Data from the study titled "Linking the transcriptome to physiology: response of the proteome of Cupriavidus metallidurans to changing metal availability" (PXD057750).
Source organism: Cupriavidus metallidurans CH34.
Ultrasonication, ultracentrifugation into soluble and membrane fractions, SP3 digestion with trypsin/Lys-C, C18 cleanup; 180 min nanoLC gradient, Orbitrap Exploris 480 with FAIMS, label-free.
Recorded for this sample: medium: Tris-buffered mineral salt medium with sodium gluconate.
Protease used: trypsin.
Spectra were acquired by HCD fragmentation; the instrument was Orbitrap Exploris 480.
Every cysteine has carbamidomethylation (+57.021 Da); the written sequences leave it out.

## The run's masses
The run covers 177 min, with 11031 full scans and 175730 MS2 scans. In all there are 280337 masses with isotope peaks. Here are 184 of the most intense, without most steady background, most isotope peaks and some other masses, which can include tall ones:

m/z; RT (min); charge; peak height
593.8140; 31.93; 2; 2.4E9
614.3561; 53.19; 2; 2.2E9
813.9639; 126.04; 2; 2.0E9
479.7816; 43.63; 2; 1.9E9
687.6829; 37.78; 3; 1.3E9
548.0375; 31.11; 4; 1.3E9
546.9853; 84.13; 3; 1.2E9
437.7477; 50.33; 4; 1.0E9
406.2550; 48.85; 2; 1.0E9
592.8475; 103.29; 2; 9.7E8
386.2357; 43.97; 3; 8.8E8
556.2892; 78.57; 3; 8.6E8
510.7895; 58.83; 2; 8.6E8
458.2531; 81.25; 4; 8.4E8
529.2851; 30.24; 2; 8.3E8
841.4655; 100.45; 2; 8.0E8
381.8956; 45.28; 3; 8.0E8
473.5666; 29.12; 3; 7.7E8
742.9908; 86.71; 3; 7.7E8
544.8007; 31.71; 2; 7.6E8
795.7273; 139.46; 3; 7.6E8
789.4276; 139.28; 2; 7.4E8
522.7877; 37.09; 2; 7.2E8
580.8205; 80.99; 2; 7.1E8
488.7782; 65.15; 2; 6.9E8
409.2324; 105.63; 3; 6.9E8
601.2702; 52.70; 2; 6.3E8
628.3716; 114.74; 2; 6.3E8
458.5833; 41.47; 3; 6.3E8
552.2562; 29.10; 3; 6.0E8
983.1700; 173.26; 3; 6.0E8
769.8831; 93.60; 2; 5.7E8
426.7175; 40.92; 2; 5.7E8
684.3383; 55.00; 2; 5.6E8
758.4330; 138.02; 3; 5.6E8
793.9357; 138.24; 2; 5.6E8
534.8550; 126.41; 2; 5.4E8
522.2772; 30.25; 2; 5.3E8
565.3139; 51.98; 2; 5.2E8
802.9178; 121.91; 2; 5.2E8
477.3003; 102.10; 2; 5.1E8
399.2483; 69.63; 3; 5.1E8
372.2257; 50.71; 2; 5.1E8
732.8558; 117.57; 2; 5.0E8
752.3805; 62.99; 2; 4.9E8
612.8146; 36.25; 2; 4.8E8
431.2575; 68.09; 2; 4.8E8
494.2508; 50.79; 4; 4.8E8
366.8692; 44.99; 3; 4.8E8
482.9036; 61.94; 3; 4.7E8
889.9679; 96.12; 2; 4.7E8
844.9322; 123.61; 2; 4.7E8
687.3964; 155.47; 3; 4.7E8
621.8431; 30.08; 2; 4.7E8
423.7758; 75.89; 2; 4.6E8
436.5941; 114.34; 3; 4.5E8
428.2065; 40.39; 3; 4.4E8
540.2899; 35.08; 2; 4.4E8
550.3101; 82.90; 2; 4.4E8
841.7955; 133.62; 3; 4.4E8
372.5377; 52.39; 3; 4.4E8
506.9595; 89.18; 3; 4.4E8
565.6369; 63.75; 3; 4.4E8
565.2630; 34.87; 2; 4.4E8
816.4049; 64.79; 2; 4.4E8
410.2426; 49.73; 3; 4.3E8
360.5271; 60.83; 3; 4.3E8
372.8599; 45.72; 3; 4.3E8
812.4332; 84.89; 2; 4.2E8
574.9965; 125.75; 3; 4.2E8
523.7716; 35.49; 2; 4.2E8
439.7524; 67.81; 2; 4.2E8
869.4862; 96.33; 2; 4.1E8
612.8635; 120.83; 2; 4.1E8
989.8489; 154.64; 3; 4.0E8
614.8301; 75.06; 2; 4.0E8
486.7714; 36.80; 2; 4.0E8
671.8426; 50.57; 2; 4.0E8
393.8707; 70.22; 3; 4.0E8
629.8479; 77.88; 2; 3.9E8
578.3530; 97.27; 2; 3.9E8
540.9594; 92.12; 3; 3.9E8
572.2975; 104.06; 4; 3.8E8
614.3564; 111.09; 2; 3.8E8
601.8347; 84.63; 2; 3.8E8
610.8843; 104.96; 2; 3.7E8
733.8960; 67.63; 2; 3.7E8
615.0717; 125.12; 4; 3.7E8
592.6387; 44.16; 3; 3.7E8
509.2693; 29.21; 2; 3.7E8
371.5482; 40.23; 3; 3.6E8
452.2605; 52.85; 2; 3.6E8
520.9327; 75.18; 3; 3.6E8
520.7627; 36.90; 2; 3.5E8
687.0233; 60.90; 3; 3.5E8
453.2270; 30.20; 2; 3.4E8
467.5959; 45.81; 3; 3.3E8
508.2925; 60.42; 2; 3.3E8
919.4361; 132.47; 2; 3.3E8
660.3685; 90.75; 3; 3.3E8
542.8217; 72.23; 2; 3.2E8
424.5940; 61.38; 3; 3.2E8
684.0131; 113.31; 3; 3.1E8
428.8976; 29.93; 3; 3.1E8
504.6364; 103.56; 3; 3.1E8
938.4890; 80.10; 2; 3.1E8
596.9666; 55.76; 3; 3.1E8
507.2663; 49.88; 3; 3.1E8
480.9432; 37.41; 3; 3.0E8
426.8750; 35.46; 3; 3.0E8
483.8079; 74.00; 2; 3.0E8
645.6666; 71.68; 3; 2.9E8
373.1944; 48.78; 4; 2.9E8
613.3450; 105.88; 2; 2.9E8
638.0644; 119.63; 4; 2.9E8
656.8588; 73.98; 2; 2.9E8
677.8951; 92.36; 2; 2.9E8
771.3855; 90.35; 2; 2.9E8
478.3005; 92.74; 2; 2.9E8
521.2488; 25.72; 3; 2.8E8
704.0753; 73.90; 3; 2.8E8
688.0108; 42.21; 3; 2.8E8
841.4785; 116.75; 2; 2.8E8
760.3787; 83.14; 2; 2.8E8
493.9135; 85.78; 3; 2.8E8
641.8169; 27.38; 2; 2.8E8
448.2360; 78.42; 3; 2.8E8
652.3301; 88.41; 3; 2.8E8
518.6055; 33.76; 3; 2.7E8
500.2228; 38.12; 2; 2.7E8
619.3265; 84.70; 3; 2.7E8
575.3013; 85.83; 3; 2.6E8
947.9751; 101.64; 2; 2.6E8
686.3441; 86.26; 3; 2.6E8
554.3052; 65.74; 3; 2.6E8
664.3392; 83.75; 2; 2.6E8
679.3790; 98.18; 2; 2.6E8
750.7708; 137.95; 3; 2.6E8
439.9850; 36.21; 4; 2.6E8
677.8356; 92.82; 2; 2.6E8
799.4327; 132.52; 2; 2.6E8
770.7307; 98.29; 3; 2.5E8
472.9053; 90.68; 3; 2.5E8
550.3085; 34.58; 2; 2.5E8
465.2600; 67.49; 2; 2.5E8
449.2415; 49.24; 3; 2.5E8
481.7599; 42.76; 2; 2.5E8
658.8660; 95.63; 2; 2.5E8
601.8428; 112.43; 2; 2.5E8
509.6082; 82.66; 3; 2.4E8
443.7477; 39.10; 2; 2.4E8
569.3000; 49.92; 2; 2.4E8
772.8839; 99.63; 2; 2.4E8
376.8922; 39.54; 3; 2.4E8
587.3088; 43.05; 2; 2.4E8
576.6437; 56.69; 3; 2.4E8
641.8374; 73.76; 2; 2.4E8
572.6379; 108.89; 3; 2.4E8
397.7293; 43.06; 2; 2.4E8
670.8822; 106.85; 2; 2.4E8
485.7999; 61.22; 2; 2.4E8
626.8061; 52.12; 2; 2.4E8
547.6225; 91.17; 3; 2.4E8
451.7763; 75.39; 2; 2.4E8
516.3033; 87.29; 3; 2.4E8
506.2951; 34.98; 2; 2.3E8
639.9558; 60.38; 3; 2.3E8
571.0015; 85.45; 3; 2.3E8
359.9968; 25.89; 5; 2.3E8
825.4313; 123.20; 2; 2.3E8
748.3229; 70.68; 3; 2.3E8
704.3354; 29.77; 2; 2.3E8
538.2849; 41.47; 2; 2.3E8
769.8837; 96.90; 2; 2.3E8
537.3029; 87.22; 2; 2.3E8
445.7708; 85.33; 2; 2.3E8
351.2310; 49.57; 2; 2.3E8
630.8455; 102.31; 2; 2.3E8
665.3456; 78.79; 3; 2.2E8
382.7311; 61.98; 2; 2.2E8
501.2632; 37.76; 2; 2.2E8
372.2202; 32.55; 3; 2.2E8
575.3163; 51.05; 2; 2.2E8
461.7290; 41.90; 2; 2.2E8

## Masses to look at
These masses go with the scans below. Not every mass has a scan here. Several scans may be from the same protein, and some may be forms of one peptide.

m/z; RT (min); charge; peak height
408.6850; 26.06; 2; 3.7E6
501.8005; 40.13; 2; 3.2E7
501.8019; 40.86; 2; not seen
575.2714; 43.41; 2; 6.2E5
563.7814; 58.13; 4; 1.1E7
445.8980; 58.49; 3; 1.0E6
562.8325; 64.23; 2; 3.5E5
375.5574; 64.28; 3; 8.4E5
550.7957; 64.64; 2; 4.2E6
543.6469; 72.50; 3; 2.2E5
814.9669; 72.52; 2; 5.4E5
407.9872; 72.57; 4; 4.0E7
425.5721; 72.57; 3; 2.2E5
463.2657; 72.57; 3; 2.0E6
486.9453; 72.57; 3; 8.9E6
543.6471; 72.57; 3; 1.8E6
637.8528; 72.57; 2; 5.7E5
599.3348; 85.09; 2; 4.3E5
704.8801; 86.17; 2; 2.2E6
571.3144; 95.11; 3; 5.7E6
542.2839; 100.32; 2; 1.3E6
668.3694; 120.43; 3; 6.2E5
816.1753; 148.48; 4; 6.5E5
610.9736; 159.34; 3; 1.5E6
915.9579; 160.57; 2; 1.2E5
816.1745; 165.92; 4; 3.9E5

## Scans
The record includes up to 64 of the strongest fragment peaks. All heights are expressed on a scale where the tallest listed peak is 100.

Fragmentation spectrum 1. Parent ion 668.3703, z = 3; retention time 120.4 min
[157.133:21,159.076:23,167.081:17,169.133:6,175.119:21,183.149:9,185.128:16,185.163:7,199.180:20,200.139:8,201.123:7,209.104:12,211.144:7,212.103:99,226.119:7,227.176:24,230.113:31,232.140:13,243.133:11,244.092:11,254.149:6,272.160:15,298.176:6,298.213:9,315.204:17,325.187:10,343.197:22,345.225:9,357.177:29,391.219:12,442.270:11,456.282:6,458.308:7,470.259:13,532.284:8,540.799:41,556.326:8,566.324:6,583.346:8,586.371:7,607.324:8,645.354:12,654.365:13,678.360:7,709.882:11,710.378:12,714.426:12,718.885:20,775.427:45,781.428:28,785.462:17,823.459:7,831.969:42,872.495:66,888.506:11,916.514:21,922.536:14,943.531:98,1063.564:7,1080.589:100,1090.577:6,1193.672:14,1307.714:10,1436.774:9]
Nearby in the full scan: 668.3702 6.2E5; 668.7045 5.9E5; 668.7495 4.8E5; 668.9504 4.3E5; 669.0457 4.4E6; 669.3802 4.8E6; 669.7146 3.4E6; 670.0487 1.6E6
Fragment matches:
175.119: y1+ +R
442.270: y4+ +APV
556.326: y5+ +N
781.428: y7+ +PQ
391.219: y7++
226.119: b3+ +AGP
325.187: b4+ +V
566.324: b7+ +GAI
710.378: y13-H2O++
Leading candidate: AGPVGAIDISIDLPQNAPVR
Confidence in the match: 75%
Competing matches: none close

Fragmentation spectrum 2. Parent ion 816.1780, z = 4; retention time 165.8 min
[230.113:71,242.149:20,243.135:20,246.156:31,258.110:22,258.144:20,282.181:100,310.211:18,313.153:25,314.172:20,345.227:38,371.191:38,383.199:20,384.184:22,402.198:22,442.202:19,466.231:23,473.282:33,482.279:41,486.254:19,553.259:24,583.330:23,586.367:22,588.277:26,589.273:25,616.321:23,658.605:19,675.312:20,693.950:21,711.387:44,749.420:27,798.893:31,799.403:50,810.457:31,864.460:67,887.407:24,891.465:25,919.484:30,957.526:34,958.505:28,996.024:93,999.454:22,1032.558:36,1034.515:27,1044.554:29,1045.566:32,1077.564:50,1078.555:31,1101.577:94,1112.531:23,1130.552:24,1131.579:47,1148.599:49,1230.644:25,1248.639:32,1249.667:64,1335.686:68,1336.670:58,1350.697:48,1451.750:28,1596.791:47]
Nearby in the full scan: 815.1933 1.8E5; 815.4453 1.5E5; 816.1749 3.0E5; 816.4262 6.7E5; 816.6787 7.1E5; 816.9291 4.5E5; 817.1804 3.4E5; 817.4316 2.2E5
Fragment matches:
246.156: y2+ +AR
345.227: y3+ +V
482.279: y4+ +H
583.330: y5+ +T
711.387: y6+ +Q
810.457: y7+ +V
957.526: y8+ +F
1044.554: y9+ +S
1101.577: y10+ +G
1248.639: y11+ +F
1335.686: y12+ +S
1596.791: y15+ +GGF
798.893: y15++
996.024: y19++
230.113: b2+ +TQ
402.198: b4+ +TA
588.277: b5+ +W
675.312: b6+ +S
1230.644: y11-H2O+
616.321: y11-NH3++
313.153: b3-H2O+
384.184: b4-H2O+
242.149: int(ALG)
282.181: int(PLA)
1045.566: y9+ isotope
Leading candidate: TQTAWSPDVATLPLALGGFSFGSFVQTHVAR
Confidence in the match: 90%
Competing matches: none close

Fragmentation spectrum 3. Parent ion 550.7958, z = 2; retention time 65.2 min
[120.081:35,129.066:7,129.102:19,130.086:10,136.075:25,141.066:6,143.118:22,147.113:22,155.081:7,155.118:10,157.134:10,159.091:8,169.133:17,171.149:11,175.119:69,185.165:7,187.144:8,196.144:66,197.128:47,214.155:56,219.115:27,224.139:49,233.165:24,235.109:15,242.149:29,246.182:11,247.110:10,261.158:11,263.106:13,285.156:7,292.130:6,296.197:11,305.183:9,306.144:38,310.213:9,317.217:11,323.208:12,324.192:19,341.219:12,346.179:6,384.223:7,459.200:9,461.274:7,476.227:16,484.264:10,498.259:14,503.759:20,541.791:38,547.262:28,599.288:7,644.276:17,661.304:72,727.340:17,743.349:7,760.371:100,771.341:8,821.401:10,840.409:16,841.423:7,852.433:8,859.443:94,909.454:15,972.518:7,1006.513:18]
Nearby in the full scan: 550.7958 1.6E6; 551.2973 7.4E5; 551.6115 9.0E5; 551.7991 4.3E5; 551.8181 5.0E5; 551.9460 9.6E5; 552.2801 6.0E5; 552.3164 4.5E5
Fragment matches:
175.119: y1+ +R
476.227: y3+ +WD
547.262: y4+ +A
661.304: y5+ +N
760.371: y6+ +V
859.443: y7+ +V
972.518: y8+ +L
242.149: b2+ +QL
341.219: b3+ +V
459.200: y3-NH3+
644.276: y5-NH3+
743.349: y6-NH3+
841.423: y7-H2O+
224.139: b2-H2O+
323.208: b3-H2O+
324.192: b3-NH3+
909.454: b8-NH3+
214.155: a2+
541.791: prec-H2O++
285.156: int(VNA)
384.223: int(VVNA)
159.091: imm(W)
Leading candidate: QLVVNAWDR
Confidence in the match: 99%
Competing matches: none close
Looks chimeric with: M[+15.9949]VVGFPPGGPVDTHAR (3+, m/z 551.61): b2+ 247.110, b3+ 346.179, y4+ 484.264, y5+ 599.288, y8+ 852.433

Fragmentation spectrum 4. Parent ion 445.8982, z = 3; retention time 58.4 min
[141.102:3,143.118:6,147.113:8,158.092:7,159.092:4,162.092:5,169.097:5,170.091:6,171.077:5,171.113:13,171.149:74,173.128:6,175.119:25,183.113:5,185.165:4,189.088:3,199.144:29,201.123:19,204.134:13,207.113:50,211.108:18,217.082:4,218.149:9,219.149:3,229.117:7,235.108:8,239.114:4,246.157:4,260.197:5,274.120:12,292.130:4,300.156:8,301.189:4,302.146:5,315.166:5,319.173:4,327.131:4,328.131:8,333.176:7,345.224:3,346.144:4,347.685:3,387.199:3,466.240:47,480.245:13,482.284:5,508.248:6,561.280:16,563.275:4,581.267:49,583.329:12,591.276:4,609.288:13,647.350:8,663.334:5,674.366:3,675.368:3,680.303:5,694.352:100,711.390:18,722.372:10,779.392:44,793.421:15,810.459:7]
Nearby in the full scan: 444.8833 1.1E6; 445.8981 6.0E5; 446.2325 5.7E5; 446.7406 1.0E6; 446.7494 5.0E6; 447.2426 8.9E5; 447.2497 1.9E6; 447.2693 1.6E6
Relative to scan 2, the neutral mass is about 1926.01 Da lighter. The peaks in common include that scan's y2+, y3+, y4+, y5+, y6+ and y7+.
Fragment matches:
175.119: y1+ +R
246.157: y2+ +A
345.224: y3+ +V
482.284: y4+ +H
583.329: y5+ +T
711.390: y6+ +Q
810.459: y7+ +V
235.108: b2+ +SF
292.130: b3+ +G
158.092: y1-NH3+
347.685: y6-NH3++
274.120: b3-H2O+
207.113: a2+
466.240: int(VQTH)
Leading candidate: SFGSFVQTHVAR
Confidence in the match: 99%
Competing matches: none close

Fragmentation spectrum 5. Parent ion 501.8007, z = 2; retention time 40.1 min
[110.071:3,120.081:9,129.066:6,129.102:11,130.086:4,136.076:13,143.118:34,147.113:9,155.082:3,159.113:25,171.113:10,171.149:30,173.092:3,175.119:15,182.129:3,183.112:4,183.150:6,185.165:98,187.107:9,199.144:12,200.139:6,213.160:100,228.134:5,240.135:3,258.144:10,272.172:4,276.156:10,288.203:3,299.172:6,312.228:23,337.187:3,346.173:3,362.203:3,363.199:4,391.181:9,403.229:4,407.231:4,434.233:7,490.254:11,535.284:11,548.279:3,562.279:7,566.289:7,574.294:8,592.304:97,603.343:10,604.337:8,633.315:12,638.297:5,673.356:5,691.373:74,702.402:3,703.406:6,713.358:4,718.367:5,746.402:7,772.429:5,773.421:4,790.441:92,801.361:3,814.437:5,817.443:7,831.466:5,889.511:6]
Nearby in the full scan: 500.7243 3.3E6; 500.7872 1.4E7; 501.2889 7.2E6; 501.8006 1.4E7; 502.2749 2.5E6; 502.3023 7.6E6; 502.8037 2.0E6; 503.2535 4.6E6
Fragment matches:
175.119: y1+ +R
363.199: y3+ +TS
434.233: y4+ +A
535.284: y5+ +T
592.304: y6+ +G
691.373: y7+ +V
790.441: y8+ +V
889.511: y9+ +V
213.160: b2+ +LV
312.228: b3+ +V
346.173: y3-NH3+
574.294: y6-H2O+
673.356: y7-H2O+
337.187: y7-H2O++
772.429: y8-H2O+
773.421: y8-NH3+
185.165: a2+
155.082: int(TA-H2O)
171.149: int(VV-CO)
173.092: int(TA)
199.144: int(VV)
240.135: int(VGT-H2O)
258.144: int(VGT)
Leading candidate: LVVVGTATSR
Confidence in the match: 99%
Competing matches: none close
Looks chimeric with: AVQVIVDEK (2+, m/z 500.79): y1+ 147.113, b2+ 171.113, y2+ 276.156, b3+ 299.172, y3+ 391.181, y4+ 490.254, y6+ 702.402

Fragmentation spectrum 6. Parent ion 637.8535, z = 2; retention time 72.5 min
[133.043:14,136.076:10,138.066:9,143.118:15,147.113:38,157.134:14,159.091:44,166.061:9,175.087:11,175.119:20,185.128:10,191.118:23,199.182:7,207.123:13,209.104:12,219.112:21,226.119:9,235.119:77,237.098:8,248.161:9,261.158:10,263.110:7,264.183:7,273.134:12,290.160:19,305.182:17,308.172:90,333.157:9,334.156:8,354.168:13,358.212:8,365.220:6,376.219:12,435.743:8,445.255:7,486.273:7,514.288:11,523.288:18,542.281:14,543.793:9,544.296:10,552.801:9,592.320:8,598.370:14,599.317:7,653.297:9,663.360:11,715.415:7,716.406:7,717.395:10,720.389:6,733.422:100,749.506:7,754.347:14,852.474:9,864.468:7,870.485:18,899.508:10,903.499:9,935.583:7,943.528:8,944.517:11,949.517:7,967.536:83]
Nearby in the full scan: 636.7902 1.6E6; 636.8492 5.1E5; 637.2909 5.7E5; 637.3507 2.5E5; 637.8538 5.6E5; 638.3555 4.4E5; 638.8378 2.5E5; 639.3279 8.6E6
Fragment matches:
147.113: y1+ +K
248.161: y2+ +T
305.182: y3+ +G
376.219: y4+ +A
523.288: y5+ +F
733.422: y7+ +PL
870.485: y8+ +H
435.743: y8++
967.536: y9+ +P
552.801: y10++ +H
308.172: b3+ +VAH
542.281: b5+ +PH
358.212: y4-H2O+
715.415: y7-H2O+
852.474: y8-H2O+
949.517: y9-H2O+
543.793: y10-H2O++
290.160: b3-H2O+
143.118: a2+
514.288: a5+
191.118: int(FA-CO)
207.123: int(HP-CO)
209.104: int(AH)
219.112: int(FA)
235.119: int(HP)
261.158: int(LF)
445.255: int(PHPL)
486.273: int(PLFAG)
663.360: int(PHPLFA)
544.296: y10-H2O++ isotope
Leading candidate: VAHPHPLFAGTK
Confidence in the match: 99%
Competing matches: none close

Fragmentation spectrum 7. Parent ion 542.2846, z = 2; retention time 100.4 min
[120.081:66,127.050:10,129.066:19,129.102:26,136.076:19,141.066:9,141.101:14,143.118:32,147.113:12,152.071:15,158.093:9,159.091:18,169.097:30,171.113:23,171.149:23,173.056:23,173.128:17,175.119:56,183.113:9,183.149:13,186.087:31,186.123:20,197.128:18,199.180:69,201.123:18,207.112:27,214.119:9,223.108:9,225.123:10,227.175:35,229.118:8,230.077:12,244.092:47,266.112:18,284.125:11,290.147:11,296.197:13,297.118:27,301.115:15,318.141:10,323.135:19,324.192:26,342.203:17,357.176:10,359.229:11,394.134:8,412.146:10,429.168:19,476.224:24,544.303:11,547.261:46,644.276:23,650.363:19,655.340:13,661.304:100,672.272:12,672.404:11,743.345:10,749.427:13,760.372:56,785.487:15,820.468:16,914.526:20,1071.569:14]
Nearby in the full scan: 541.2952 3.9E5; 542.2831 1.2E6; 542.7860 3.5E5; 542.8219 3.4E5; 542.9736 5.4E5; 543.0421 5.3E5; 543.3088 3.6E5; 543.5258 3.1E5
Relative to scan 3, this peptide measures about 17.02 Da lighter. The peaks in common include scan 3's y1+, y3+, y4+, y5+ and y6+. Shifted by that mass: that scan's b2+ to 225.123, b3+ to 324.192.
Fragment matches:
175.119: y1+ +R
290.147: y2+ +D
476.224: y3+ +W
547.261: y4+ +A
661.304: y5+ +N
760.372: y6+ +V
225.123: b2+ +[-17.0265]-QL
324.192: b3+ +V
158.093: y1-NH3+
644.276: y5-NH3+
743.345: y6-NH3+
207.112: b2-H2O+
197.128: a2+
296.197: a3+
159.091: imm(W)
Leading candidate: [-17.0265]-QLVVNAWDR
Confidence in the match: 99%
Competing matches: none close
Looks chimeric with: LSFEAGIHQLGGHAVFLNTR (4+, m/z 542.54): b2+ 201.123, y5+ 650.363, y6+ 749.427, y7+ 820.468, y10+ 1071.569

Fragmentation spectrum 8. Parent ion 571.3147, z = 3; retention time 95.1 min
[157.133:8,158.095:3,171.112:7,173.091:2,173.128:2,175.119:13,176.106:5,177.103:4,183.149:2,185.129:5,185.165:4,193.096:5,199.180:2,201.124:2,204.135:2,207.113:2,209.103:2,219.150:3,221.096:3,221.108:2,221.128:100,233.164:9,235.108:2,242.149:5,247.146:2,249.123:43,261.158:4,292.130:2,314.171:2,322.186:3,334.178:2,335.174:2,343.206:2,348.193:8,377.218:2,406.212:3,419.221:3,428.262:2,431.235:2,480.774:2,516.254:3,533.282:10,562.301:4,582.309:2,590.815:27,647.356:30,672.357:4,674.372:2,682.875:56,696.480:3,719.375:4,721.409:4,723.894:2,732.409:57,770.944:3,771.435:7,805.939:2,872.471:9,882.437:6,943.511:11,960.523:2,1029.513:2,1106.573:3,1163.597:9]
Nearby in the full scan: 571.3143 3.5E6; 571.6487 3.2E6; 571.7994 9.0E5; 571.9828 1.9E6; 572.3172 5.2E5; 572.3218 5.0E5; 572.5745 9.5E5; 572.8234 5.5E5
Fragment matches:
175.119: y1+ +R
322.186: y2+ +F
533.282: y4+ +PN
960.523: y8+
480.774: y8++
562.301: y9++ +Y
590.815: y10++ +G
647.356: y11++ +L
682.875: y12++ +A
732.409: y13++ +V
805.939: y14++ +F
249.123: b2+ +TF
348.193: b3+ +V
158.095: y1-NH3+
516.254: y4-NH3+
672.357: y5-NH3+
771.435: y6-NH3+
872.471: y7-NH3+
943.511: y8-NH3+
1106.573: y9-NH3+
1163.597: y10-NH3+
582.309: y10-NH3++
723.894: y13-NH3++
221.128: a2+
157.133: int(AL-CO)
171.112: int(VA)
173.091: int(AT)
173.128: int(TV-CO)
185.129: int(AL)
201.124: int(TV)
207.113: int(YA-CO)
235.108: int(YA)
242.149: int(ALG)
292.130: int(GYA)
334.178: int(LGY)
428.262: int(ATVR)
Leading candidate: TFVALGYATVRPNFR
Confidence in the match: 99%
Competing matches: none close
Looks chimeric with: IFYALEAMGK (2+, m/z 571.80): y2+ 204.135, b2+ 261.158, y3+ 335.174, y4+ 406.212, y7+ 719.375, y8+ 882.437

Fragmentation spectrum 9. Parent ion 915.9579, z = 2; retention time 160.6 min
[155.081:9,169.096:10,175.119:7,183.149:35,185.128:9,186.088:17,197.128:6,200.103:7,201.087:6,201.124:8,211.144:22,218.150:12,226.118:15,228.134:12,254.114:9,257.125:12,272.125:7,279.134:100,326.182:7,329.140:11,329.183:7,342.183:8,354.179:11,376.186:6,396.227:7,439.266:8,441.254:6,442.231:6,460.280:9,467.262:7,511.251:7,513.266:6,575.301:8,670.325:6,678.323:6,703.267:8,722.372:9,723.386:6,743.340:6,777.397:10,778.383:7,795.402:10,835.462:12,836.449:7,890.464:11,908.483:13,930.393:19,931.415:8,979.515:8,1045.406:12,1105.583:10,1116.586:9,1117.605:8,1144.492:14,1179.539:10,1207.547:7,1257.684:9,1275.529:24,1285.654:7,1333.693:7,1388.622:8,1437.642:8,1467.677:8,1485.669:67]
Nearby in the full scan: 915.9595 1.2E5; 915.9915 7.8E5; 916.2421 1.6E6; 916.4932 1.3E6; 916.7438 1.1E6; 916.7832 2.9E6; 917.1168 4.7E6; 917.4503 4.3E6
Fragment matches:
175.119: y1+ +R
890.464: y7+
228.134: b3+ +GIG
Leading candidate: GIGEQDDLLAVIDWMR
Confidence in the match: 60%
Competing matches: none close
Looks chimeric with: LKEIYATVQAQLAEAGVEADKVEVGNVLFDLEAK (4+, m/z 915.99): y2+ 218.150, y5+ 575.301, y6+ 722.372, y7+ 835.462, y10+ 1105.583, y12+ 1333.693

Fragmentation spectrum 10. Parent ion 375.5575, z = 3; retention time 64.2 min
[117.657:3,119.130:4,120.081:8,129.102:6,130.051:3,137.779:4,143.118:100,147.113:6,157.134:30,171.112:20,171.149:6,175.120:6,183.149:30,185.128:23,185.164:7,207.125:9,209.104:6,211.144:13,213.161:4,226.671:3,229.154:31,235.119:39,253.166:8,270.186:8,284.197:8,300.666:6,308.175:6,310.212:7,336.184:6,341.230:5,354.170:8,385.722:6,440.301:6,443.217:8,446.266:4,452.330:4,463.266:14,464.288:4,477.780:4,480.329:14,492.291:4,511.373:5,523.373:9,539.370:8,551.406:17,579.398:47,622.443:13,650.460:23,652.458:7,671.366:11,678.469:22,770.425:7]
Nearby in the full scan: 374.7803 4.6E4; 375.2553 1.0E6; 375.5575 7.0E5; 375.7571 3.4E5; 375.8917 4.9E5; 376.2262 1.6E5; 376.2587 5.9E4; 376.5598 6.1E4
Fragment matches:
229.154: y2+ +PL
463.266: y4+ +PH
300.666: y5++ +H
671.366: y6+ +A
336.184: y6++
770.425: y7+ +V
385.722: y7++
477.780: y9++ +AL
171.112: b2+ +GL
211.144: y2-H2O+
143.118: a2+
284.197: int(ALV)
443.217: int(AHPH)
Leading candidate: GLALVAHPHPL
Confidence in the match: 99%
Competing matches: none close

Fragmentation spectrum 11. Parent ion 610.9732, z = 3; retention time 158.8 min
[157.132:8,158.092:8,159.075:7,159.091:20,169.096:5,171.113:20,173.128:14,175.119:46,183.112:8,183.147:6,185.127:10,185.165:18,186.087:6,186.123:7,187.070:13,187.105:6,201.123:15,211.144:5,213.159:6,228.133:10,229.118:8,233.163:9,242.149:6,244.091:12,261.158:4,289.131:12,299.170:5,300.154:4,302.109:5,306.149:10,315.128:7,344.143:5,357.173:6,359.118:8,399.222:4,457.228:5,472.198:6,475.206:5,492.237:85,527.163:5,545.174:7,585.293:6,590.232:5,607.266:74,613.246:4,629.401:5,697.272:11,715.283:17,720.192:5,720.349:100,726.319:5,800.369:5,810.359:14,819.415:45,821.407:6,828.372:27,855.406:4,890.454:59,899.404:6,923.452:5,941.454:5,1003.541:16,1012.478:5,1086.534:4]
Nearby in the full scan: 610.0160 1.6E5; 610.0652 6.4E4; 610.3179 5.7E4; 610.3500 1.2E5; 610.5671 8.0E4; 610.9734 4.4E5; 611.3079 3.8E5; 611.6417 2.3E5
Fragment matches:
175.119: y1+ +R
492.237: y3+ +WM
607.266: y4+ +D
720.349: y5+ +I
819.415: y6+ +V
890.454: y7+ +A
1003.541: y8+ +L
171.113: b2+ +GI
228.133: b3+ +G
357.173: b4+ +E
715.283: b7+ +QDD
828.372: b8+ +L
941.454: b9+ +L
158.092: y1-NH3+
289.131: y2-NH3+
475.206: y3-NH3+
590.232: y4-NH3+
697.272: b7-H2O+
810.359: b8-H2O+
923.452: b9-H2O+
157.132: int(LA-CO)
159.075: int(GE-CO)
185.127: int(LA)
185.165: int(VI-CO)
187.070: int(GE)
201.123: int(DL-CO)
213.159: int(VI)
229.118: int(DL)
244.091: int(QD)
300.154: int(IGE)
315.128: int(GEQ)
344.143: int(DDL)
359.118: int(QDD)
399.222: int(AVID)
457.228: int(DDLL)
159.091: imm(W)
Leading candidate: GIGEQDDLLAVIDWMR
Confidence in the match: 99%
Competing matches: none close

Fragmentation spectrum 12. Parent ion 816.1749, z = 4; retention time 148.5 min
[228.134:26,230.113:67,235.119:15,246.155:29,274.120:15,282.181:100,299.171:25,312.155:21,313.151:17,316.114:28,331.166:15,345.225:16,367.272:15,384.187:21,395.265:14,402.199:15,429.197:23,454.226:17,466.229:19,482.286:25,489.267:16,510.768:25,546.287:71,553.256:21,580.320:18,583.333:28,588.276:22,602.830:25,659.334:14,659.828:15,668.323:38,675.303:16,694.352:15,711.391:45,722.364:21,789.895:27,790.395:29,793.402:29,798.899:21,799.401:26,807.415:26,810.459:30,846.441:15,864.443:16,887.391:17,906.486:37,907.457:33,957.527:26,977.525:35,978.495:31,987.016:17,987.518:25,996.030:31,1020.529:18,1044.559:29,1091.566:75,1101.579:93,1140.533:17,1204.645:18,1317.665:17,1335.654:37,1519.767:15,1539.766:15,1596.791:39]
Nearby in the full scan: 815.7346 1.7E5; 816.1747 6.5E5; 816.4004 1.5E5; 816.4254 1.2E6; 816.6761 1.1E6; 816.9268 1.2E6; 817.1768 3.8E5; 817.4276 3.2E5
Same precursor as scan 2, but 17 min earlier. Shared peaks include scan 2's y6+, y7+, y8+, y9+, y10+, y15+, y15++ and y19++.
Fragment matches:
246.155: y2+ +AR
345.225: y3+ +V
482.286: y4+ +H
583.333: y5+ +T
711.391: y6+ +Q
810.459: y7+ +V
957.527: y8+ +F
1044.559: y9+ +S
1101.579: y10+ +G
1539.766: y14+
1596.791: y15+ +G
798.899: y15++
996.030: y19++
230.113: b2+ +TQ
402.199: b4+ +TA
588.276: b5+ +W
675.303: b6+ +S
887.391: b8+ +PD
1317.665: y12-H2O+
659.334: y12-H2O++
659.828: y12-NH3++
789.895: y15-H2O++
846.441: y16-H2O++
987.016: y19-H2O++
987.518: y19-NH3++
313.151: b3-H2O+
384.187: b4-H2O+
1140.533: b11-H2O+
228.134: int(VQ)
274.120: int(WS)
282.181: int(PLA)
299.171: int(ALGG)
312.155: int(PDV)
395.265: int(LPLA)
790.395: y15-H2O++ isotope
799.401: y15++ isotope
Leading candidate: TQTAWSPDVATLPLALGGFSFGSFVQTHVAR
Confidence in the match: 99%
Competing matches: none close

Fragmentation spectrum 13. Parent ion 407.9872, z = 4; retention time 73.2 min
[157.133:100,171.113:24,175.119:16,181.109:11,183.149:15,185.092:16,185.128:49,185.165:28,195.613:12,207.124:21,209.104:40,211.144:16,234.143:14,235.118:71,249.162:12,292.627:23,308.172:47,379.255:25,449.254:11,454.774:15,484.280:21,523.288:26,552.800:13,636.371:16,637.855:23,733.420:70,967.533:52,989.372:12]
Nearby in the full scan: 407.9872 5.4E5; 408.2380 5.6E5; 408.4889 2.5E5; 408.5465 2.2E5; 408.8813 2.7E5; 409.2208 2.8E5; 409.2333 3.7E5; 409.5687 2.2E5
Relative to scan 6, the neutral mass is about 354.23 Da heavier. The two peak together, so the shorter may have broken off the longer in the ion source. Shared peaks include that scan's y5+, y7+, y9+ and y10++.
Fragment matches:
523.288: y5+
636.371: y6+ +L
733.420: y7+ +P
967.533: y9+ +PH
552.800: y10++ +H
637.855: y12++ +VA
171.113: b2+ +GL
308.172: int(VAH)
Leading candidate: GLALVAHPHPLFAGTK
Confidence in the match: 90%
Competing matches: none close

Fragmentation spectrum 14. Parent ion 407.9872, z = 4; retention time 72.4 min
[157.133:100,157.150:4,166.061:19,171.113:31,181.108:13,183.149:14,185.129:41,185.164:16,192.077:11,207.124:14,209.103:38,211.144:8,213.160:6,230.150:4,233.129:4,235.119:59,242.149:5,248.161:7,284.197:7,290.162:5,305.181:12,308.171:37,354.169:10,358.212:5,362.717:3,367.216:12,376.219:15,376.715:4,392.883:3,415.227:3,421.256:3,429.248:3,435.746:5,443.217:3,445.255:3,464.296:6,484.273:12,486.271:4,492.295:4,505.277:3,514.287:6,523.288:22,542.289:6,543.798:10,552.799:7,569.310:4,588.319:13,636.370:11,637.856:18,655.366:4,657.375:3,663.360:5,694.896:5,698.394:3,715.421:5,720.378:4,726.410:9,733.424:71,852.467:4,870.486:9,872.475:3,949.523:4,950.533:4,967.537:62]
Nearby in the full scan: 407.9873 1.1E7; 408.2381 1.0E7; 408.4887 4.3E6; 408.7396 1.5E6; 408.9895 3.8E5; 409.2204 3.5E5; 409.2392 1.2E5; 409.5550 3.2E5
The same precursor as scan 13. The peaks in common include scan 13's b2+, y5+, y6+, y7+, y9+, y10++ and y12++.
Fragment matches:
248.161: y2+ +TK
305.181: y3+ +G
376.219: y4+ +A
523.288: y5+ +F
636.370: y6+ +L
733.424: y7+ +P
367.216: y7++
870.486: y8+ +H
435.746: y8++
967.537: y9+ +P
484.273: y9++
552.799: y10++ +H
588.319: y11++ +A
637.856: y12++ +V
171.113: b2+ +GL
242.149: b3+ +A
230.150: y2-H2O+
358.212: y4-H2O+
505.277: y5-H2O+
715.421: y7-H2O+
852.467: y8-H2O+
949.523: y9-H2O+
543.798: y10-H2O++
157.133: int(LA-CO)
181.108: int(AH-CO)
183.149: int(PL-CO)
185.129: int(LA)
185.164: int(LV-CO)
207.124: int(HP-CO)
209.103: int(AH)
211.144: int(PL)
213.160: int(LV)
235.119: int(HP)
284.197: int(ALV)
308.171: int(VAH)
421.256: int(LVAH)
429.248: int(PLFA)
443.217: int(AHPH)
445.255: int(PHPL)
486.271: int(PLFAG)
663.360: int(PHPLFA)
950.533: y9-H2O+ isotope
Leading candidate: GLALVAHPHPLFAGTK
Confidence in the match: 99%
Competing matches: none close

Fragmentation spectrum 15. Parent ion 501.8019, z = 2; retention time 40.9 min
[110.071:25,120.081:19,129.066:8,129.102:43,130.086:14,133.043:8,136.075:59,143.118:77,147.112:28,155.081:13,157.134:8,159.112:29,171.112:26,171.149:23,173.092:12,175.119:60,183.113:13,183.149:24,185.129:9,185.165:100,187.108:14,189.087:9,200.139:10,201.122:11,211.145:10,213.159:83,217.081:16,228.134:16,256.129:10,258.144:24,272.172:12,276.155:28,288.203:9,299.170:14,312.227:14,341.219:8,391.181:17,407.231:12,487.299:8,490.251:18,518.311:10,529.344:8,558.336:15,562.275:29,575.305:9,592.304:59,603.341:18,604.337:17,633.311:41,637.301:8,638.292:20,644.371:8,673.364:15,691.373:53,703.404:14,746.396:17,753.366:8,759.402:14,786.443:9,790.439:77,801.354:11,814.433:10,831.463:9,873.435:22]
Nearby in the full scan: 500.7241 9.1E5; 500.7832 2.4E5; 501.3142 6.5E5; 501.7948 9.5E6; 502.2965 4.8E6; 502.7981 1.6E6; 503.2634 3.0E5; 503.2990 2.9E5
The same precursor as scan 5. The peaks in common include that scan's b2+, b3+, y1+, y6+, y7+ and y8+.
Fragment matches:
175.119: y1+ +R
592.304: y6+
691.373: y7+ +V
790.439: y8+ +V
213.159: b2+ +LV
312.227: b3+ +V
673.364: y7-H2O+
185.165: a2+
258.144: int(VGT)
Leading candidate: LVVVGTATSR
Confidence in the match: 90%
Competing matches: none close

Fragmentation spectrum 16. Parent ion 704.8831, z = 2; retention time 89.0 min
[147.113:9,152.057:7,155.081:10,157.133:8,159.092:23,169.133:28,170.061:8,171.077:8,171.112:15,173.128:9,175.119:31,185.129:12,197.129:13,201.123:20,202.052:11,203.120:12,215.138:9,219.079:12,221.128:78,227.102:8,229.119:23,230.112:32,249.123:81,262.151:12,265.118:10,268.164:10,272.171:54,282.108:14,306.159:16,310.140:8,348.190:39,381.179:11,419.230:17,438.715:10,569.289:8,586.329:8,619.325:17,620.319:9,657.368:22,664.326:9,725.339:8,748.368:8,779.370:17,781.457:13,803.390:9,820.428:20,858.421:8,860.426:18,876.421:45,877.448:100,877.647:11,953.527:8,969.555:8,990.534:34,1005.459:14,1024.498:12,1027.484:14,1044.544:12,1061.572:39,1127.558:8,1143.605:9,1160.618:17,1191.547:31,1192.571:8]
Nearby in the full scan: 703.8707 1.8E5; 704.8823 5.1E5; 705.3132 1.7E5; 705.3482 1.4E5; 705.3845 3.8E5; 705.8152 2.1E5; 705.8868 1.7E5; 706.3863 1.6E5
Compared with scan 8, the neutral mass is about 303.17 Da lighter. The peaks in common include that scan's b2+ and b3+. Shifted by that mass: scan 8's y4+ to 230.112 (y2+ here), y8+ to 657.368 (y6+ here).
Fragment matches:
230.112: y2+ +PN
586.329: y5+ +TVR
657.368: y6+ +A
820.428: y7+ +Y
877.448: y8+ +G
990.534: y9+ +L
1061.572: y10+ +A
249.123: b2+ +TF
348.190: b3+ +V
419.230: b4+ +A
860.426: y8-NH3+
1044.544: y10-NH3+
1143.605: y11-NH3+
221.128: a2+
157.133: int(AL-CO)
171.112: int(VA)
173.128: int(TV-CO)
185.129: int(AL)
201.123: int(TV)
Leading candidate: TFVALGYATVRPN
Confidence in the match: 99%
Competing matches: none close

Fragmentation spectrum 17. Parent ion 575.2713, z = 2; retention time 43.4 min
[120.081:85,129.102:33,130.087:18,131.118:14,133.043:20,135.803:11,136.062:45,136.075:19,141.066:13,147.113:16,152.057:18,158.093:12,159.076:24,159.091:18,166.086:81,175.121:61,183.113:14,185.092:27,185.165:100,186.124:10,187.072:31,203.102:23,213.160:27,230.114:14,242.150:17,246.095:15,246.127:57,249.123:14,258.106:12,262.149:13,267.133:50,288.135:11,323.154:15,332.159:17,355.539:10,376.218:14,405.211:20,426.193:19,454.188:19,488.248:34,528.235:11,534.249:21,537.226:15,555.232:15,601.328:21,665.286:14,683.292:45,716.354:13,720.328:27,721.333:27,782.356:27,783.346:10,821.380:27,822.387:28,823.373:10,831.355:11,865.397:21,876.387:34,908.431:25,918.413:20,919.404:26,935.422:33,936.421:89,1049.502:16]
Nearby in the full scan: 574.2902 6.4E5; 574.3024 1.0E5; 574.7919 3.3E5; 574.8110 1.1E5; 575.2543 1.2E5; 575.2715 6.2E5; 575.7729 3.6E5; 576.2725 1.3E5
Fragment matches:
166.086: y1+ +F
267.133: y2+ +T
246.095: b2+ +MN
454.188: b4+ +AH
555.232: b5+ +T
683.292: b6+ +Q
782.356: b7+ +V
249.123: y2-H2O+
537.226: b5-H2O+
665.286: b6-H2O+
865.397: b8-H2O+
426.193: a4+
120.081: imm(F)
Leading candidate: MNAHTQVTTF
Confidence in the match: 99%
Competing matches: none close

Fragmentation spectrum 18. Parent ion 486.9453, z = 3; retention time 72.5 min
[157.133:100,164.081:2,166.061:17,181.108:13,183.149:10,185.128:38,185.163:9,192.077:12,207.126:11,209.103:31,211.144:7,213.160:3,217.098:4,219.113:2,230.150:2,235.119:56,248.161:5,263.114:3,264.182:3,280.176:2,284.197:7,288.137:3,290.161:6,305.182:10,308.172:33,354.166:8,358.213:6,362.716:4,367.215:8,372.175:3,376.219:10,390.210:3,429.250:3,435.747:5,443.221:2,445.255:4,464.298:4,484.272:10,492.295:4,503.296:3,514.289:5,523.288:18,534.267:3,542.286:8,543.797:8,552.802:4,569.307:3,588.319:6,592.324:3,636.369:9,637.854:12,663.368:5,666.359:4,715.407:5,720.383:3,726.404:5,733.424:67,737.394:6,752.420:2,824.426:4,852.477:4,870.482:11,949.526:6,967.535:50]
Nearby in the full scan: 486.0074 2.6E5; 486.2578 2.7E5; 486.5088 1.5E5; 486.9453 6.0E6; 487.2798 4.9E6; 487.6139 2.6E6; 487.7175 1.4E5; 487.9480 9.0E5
Compared with scan 13, this peptide measures about 170.11 Da lighter. The two peak together, so the shorter may have broken off the longer in the ion source. The peaks in common include scan 13's y5+, y6+, y7+, y9+, y10++ and y12++.
Fragment matches:
248.161: y2+ +TK
305.182: y3+ +G
376.219: y4+ +A
523.288: y5+ +F
636.369: y6+ +L
733.424: y7+ +P
367.215: y7++
870.482: y8+ +H
435.747: y8++
967.535: y9+ +P
484.272: y9++
552.802: y10++ +H
588.319: y11++ +A
637.854: y12++ +V
185.128: b2+ +AL
284.197: b3+ +V
492.295: b5+ +AH
726.404: b7+ +PH
230.150: y2-H2O+
715.407: y7-H2O+
852.477: y8-H2O+
949.526: y9-H2O+
543.797: y10-H2O++
157.133: a2+
464.298: a5+
181.108: int(AH-CO)
183.149: int(PL-CO)
207.126: int(HP-CO)
209.103: int(AH)
211.144: int(PL)
213.160: int(LV)
219.113: int(FA)
235.119: int(HP)
308.172: int(VAH)
358.213: int(PLF)
372.175: int(HPH)
429.250: int(PLFA)
445.255: int(PHPL)
592.324: int(PHPLF)
Leading candidate: ALVAHPHPLFAGTK
Confidence in the match: 99%
Competing matches: none close

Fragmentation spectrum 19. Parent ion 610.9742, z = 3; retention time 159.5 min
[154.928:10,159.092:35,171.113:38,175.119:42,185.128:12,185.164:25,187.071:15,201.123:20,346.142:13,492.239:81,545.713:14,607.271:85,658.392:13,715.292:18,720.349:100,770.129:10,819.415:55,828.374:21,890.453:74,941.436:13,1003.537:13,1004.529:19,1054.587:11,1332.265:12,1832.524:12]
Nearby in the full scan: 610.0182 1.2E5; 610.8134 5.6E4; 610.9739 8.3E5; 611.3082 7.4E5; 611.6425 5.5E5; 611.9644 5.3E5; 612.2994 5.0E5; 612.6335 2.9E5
Same precursor as scan 11. The peaks in common include scan 11's b8+, y1+, y3+, y4+, y5+, y6+, y7+ and y8+.
Fragment matches:
175.119: y1+ +R
492.239: y3+ +WM
607.271: y4+ +D
720.349: y5+ +I
819.415: y6+ +V
890.453: y7+ +A
1003.537: y8+ +L
171.113: b2+ +GI
715.292: b7+
828.374: b8+ +L
185.128: int(LA)
187.071: int(GE)
159.092: imm(W)
Leading candidate: GIGEQDDLLAVIDWMR
Confidence in the match: 99%
Competing matches: none close

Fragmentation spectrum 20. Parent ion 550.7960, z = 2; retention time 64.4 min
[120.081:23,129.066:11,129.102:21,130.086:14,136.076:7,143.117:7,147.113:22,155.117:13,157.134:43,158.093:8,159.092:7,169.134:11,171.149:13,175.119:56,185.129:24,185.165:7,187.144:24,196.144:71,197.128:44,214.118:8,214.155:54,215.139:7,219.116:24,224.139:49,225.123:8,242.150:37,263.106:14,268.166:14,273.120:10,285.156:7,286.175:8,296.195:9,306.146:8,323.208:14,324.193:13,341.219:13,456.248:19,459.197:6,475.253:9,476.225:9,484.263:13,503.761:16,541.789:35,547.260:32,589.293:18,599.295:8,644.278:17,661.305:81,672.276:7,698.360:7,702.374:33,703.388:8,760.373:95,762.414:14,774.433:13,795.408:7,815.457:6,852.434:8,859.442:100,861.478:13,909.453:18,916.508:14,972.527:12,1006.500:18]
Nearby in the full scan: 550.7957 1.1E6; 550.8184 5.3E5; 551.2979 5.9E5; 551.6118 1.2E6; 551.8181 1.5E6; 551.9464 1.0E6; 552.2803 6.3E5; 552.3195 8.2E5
Same precursor as scan 3. The peaks in common include that scan's b3+, y1+, y3+, y4+, y5+, y6+, y7+ and y8+.
Fragment matches:
175.119: y1+ +R
476.225: y3+ +WD
547.260: y4+ +A
661.305: y5+ +N
760.373: y6+ +V
859.442: y7+ +V
972.527: y8+ +L
242.150: b2+ +QL
341.219: b3+ +V
158.093: y1-NH3+
273.120: y2-NH3+
459.197: y3-NH3+
644.278: y5-NH3+
224.139: b2-H2O+
225.123: b2-NH3+
323.208: b3-H2O+
324.193: b3-NH3+
909.453: b8-NH3+
214.155: a2+
541.789: prec-H2O++
214.118: int(VN)
285.156: int(VNA)
159.092: imm(W)
Leading candidate: QLVVNAWDR
Confidence in the match: 99%
Competing matches: none close
Looks chimeric with: ALTILNDNVK (2+, m/z 550.82): y1+ 147.113, b2+ 185.129, b3+ 286.175, y4+ 475.253, y5+ 589.293, y6+ 702.374, y7+ 815.457, y8+ 916.508

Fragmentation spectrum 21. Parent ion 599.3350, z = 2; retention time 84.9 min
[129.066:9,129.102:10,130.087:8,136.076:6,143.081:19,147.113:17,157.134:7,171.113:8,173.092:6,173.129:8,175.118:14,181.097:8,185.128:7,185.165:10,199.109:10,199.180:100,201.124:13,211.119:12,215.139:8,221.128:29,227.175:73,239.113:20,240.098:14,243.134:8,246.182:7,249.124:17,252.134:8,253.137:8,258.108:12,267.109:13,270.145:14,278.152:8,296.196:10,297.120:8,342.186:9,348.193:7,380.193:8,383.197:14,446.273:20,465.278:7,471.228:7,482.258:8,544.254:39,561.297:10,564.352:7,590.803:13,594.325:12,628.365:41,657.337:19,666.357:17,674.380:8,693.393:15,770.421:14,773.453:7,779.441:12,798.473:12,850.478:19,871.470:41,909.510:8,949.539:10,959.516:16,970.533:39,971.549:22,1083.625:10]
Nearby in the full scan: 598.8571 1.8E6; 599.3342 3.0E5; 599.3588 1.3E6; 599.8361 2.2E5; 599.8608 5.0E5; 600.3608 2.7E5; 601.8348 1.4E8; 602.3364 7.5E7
Relative to scan 16, this peptide measures about 211.10 Da lighter. Shared peaks include that scan's b2+ and b3+. Shifted by that mass: scan 16's y6+ to 446.273 (y4+ here), y8+ to 666.357 (y6+ here), y9+ to 779.441 (y7+ here), y10+ to 850.478 (y8+ here).
Fragment matches:
175.118: y1+ +R
446.273: y4+ +ATV
666.357: y6+ +GY
779.441: y7+ +L
850.478: y8+ +A
949.539: y9+ +V
249.124: b2+ +TF
348.193: b3+ +V
221.128: a2+
136.076: imm(Y)
Leading candidate: TFVALGYATVR
Confidence in the match: 90%
Competing matches: none close

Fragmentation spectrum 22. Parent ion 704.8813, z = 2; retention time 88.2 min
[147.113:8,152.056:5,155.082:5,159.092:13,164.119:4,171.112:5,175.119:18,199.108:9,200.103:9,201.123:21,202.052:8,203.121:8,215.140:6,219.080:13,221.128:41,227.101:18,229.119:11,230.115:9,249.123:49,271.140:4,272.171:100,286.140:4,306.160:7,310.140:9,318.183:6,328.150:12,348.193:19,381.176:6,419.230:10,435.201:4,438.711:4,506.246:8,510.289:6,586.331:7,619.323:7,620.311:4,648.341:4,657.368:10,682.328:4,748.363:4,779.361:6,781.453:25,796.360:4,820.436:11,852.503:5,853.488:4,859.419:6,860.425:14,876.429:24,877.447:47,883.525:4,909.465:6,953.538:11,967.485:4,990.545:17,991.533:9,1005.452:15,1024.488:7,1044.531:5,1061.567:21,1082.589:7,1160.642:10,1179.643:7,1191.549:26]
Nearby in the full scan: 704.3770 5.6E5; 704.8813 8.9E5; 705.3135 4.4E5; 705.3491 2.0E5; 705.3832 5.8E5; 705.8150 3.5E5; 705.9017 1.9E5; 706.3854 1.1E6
Same precursor as scan 16. The peaks in common include scan 16's b4+, y2+, y5+, y6+, y7+, y8+, y9+ and y10+.
Fragment matches:
230.115: y2+ +PN
586.331: y5+ +TVR
657.368: y6+ +A
820.436: y7+ +Y
877.447: y8+ +G
990.545: y9+ +L
1061.567: y10+ +A
1160.642: y11+ +V
249.123: b2+ +TF
348.193: b3+ +V
419.230: b4+ +A
1179.643: b11+
860.425: y8-NH3+
1044.531: y10-NH3+
221.128: a2+
318.183: int(FVA)
Leading candidate: TFVALGYATVRPN
Confidence in the match: 99%
Competing matches: none close

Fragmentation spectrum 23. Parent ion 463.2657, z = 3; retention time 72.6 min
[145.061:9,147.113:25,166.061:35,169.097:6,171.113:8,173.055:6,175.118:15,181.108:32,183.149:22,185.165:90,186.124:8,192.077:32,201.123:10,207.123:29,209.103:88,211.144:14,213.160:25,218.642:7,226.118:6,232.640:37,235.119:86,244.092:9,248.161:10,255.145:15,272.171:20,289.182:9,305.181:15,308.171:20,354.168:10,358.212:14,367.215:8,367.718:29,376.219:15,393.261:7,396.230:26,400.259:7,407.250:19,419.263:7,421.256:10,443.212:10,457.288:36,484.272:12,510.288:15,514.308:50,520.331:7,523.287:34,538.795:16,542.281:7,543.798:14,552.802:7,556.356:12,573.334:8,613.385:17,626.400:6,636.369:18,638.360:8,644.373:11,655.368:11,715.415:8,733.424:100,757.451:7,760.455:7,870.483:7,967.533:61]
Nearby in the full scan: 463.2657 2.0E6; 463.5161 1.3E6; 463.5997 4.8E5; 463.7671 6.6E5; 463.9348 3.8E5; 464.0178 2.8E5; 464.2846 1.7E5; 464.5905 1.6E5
Against scan 18, this peptide measures about 71.04 Da lighter. The two peak together, so the shorter may have broken off the longer in the ion source. Shared peaks include that scan's y5+, y6+, y7+, y7++, y8+, y9+, y9++ and y10++. Shifted by that mass: scan 18's b3+ to 213.160 (b2+ here), b5+ to 421.256 (b4+ here), b7+ to 655.368 (b6+ here).
Fragment matches:
147.113: y1+ +K
248.161: y2+ +T
305.181: y3+ +G
376.219: y4+ +A
523.287: y5+ +F
636.369: y6+ +L
733.424: y7+ +P
367.215: y7++
870.483: y8+ +H
967.533: y9+ +P
484.272: y9++
552.802: y10++ +H
213.160: b2+ +LV
421.256: b4+ +AH
655.368: b6+ +PH
358.212: y4-H2O+
715.415: y7-H2O+
543.798: y10-H2O++
185.165: a2+
393.261: a4+
308.171: int(VAH)
443.212: int(AHPH)
Leading candidate: LVAHPHPLFAGTK
Confidence in the match: 99%
Competing matches: none close

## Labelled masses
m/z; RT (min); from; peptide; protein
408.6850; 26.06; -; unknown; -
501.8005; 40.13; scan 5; LVVVGTATSR; Hydrolase of the alpha/beta superfamily (Q1LRW4)
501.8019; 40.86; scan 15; LVVVGTATSR; Hydrolase of the alpha/beta superfamily (Q1LRW4)
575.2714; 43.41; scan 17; MNAHTQVTTF; Hydrolase of the alpha/beta superfamily (Q1LRW4)
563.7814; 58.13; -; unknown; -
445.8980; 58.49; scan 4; SFGSFVQTHVAR; Hydrolase of the alpha/beta superfamily (Q1LRW4)
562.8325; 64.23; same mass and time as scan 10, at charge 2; GLALVAHPHPL; Hydrolase of the alpha/beta superfamily (Q1LRW4)
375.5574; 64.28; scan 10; GLALVAHPHPL; Hydrolase of the alpha/beta superfamily (Q1LRW4)
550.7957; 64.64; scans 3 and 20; QLVVNAWDR; Hydrolase of the alpha/beta superfamily (Q1LRW4)
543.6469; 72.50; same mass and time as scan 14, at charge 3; GLALVAHPHPLFAGTK; Hydrolase of the alpha/beta superfamily (Q1LRW4)
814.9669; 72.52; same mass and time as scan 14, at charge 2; GLALVAHPHPLFAGTK; Hydrolase of the alpha/beta superfamily (Q1LRW4)
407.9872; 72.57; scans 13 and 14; GLALVAHPHPLFAGTK; Hydrolase of the alpha/beta superfamily (Q1LRW4)
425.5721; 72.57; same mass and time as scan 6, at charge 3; VAHPHPLFAGTK; Hydrolase of the alpha/beta superfamily (Q1LRW4)
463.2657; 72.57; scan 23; LVAHPHPLFAGTK; Hydrolase of the alpha/beta superfamily (Q1LRW4)
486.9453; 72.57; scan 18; ALVAHPHPLFAGTK; Hydrolase of the alpha/beta superfamily (Q1LRW4)
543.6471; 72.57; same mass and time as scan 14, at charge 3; GLALVAHPHPLFAGTK; Hydrolase of the alpha/beta superfamily (Q1LRW4)
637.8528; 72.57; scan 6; VAHPHPLFAGTK; Hydrolase of the alpha/beta superfamily (Q1LRW4)
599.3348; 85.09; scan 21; TFVALGYATVR; Hydrolase of the alpha/beta superfamily (Q1LRW4)
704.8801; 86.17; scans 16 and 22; TFVALGYATVRPN; Hydrolase of the alpha/beta superfamily (Q1LRW4)
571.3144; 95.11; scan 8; TFVALGYATVRPNFR; Hydrolase of the alpha/beta superfamily (Q1LRW4)
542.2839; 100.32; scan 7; [-17.0265]-QLVVNAWDR; Hydrolase of the alpha/beta superfamily (Q1LRW4)
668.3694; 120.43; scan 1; AGPVGAIDISIDLPQNAPVR (uncertain); Hydrolase of the alpha/beta superfamily (Q1LRW4), if the peptide is right
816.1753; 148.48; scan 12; TQTAWSPDVATLPLALGGFSFGSFVQTHVAR; Hydrolase of the alpha/beta superfamily (Q1LRW4)
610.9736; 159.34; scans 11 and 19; GIGEQDDLLAVIDWMR; Hydrolase of the alpha/beta superfamily (Q1LRW4)
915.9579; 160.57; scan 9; GIGEQDDLLAVIDWMR (uncertain); Hydrolase of the alpha/beta superfamily (Q1LRW4), if the peptide is right
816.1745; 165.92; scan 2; TQTAWSPDVATLPLALGGFSFGSFVQTHVAR; Hydrolase of the alpha/beta superfamily (Q1LRW4)

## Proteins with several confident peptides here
- Scans 2, 3, 4, 5, 6, 7, 8, 10, 11, 12, 13, 14, 15, 16, 17, 18, 19, 20, 21, 22 and 23: 14 peptides of Hydrolase of the alpha/beta superfamily (Rmet_0226, Q1LRW4). These scans cover residues 1-10, 31-46, 57-71, 83-129, 141-150 and 206-214 of its 214 residues. Scans 1 and 9 may belong here too.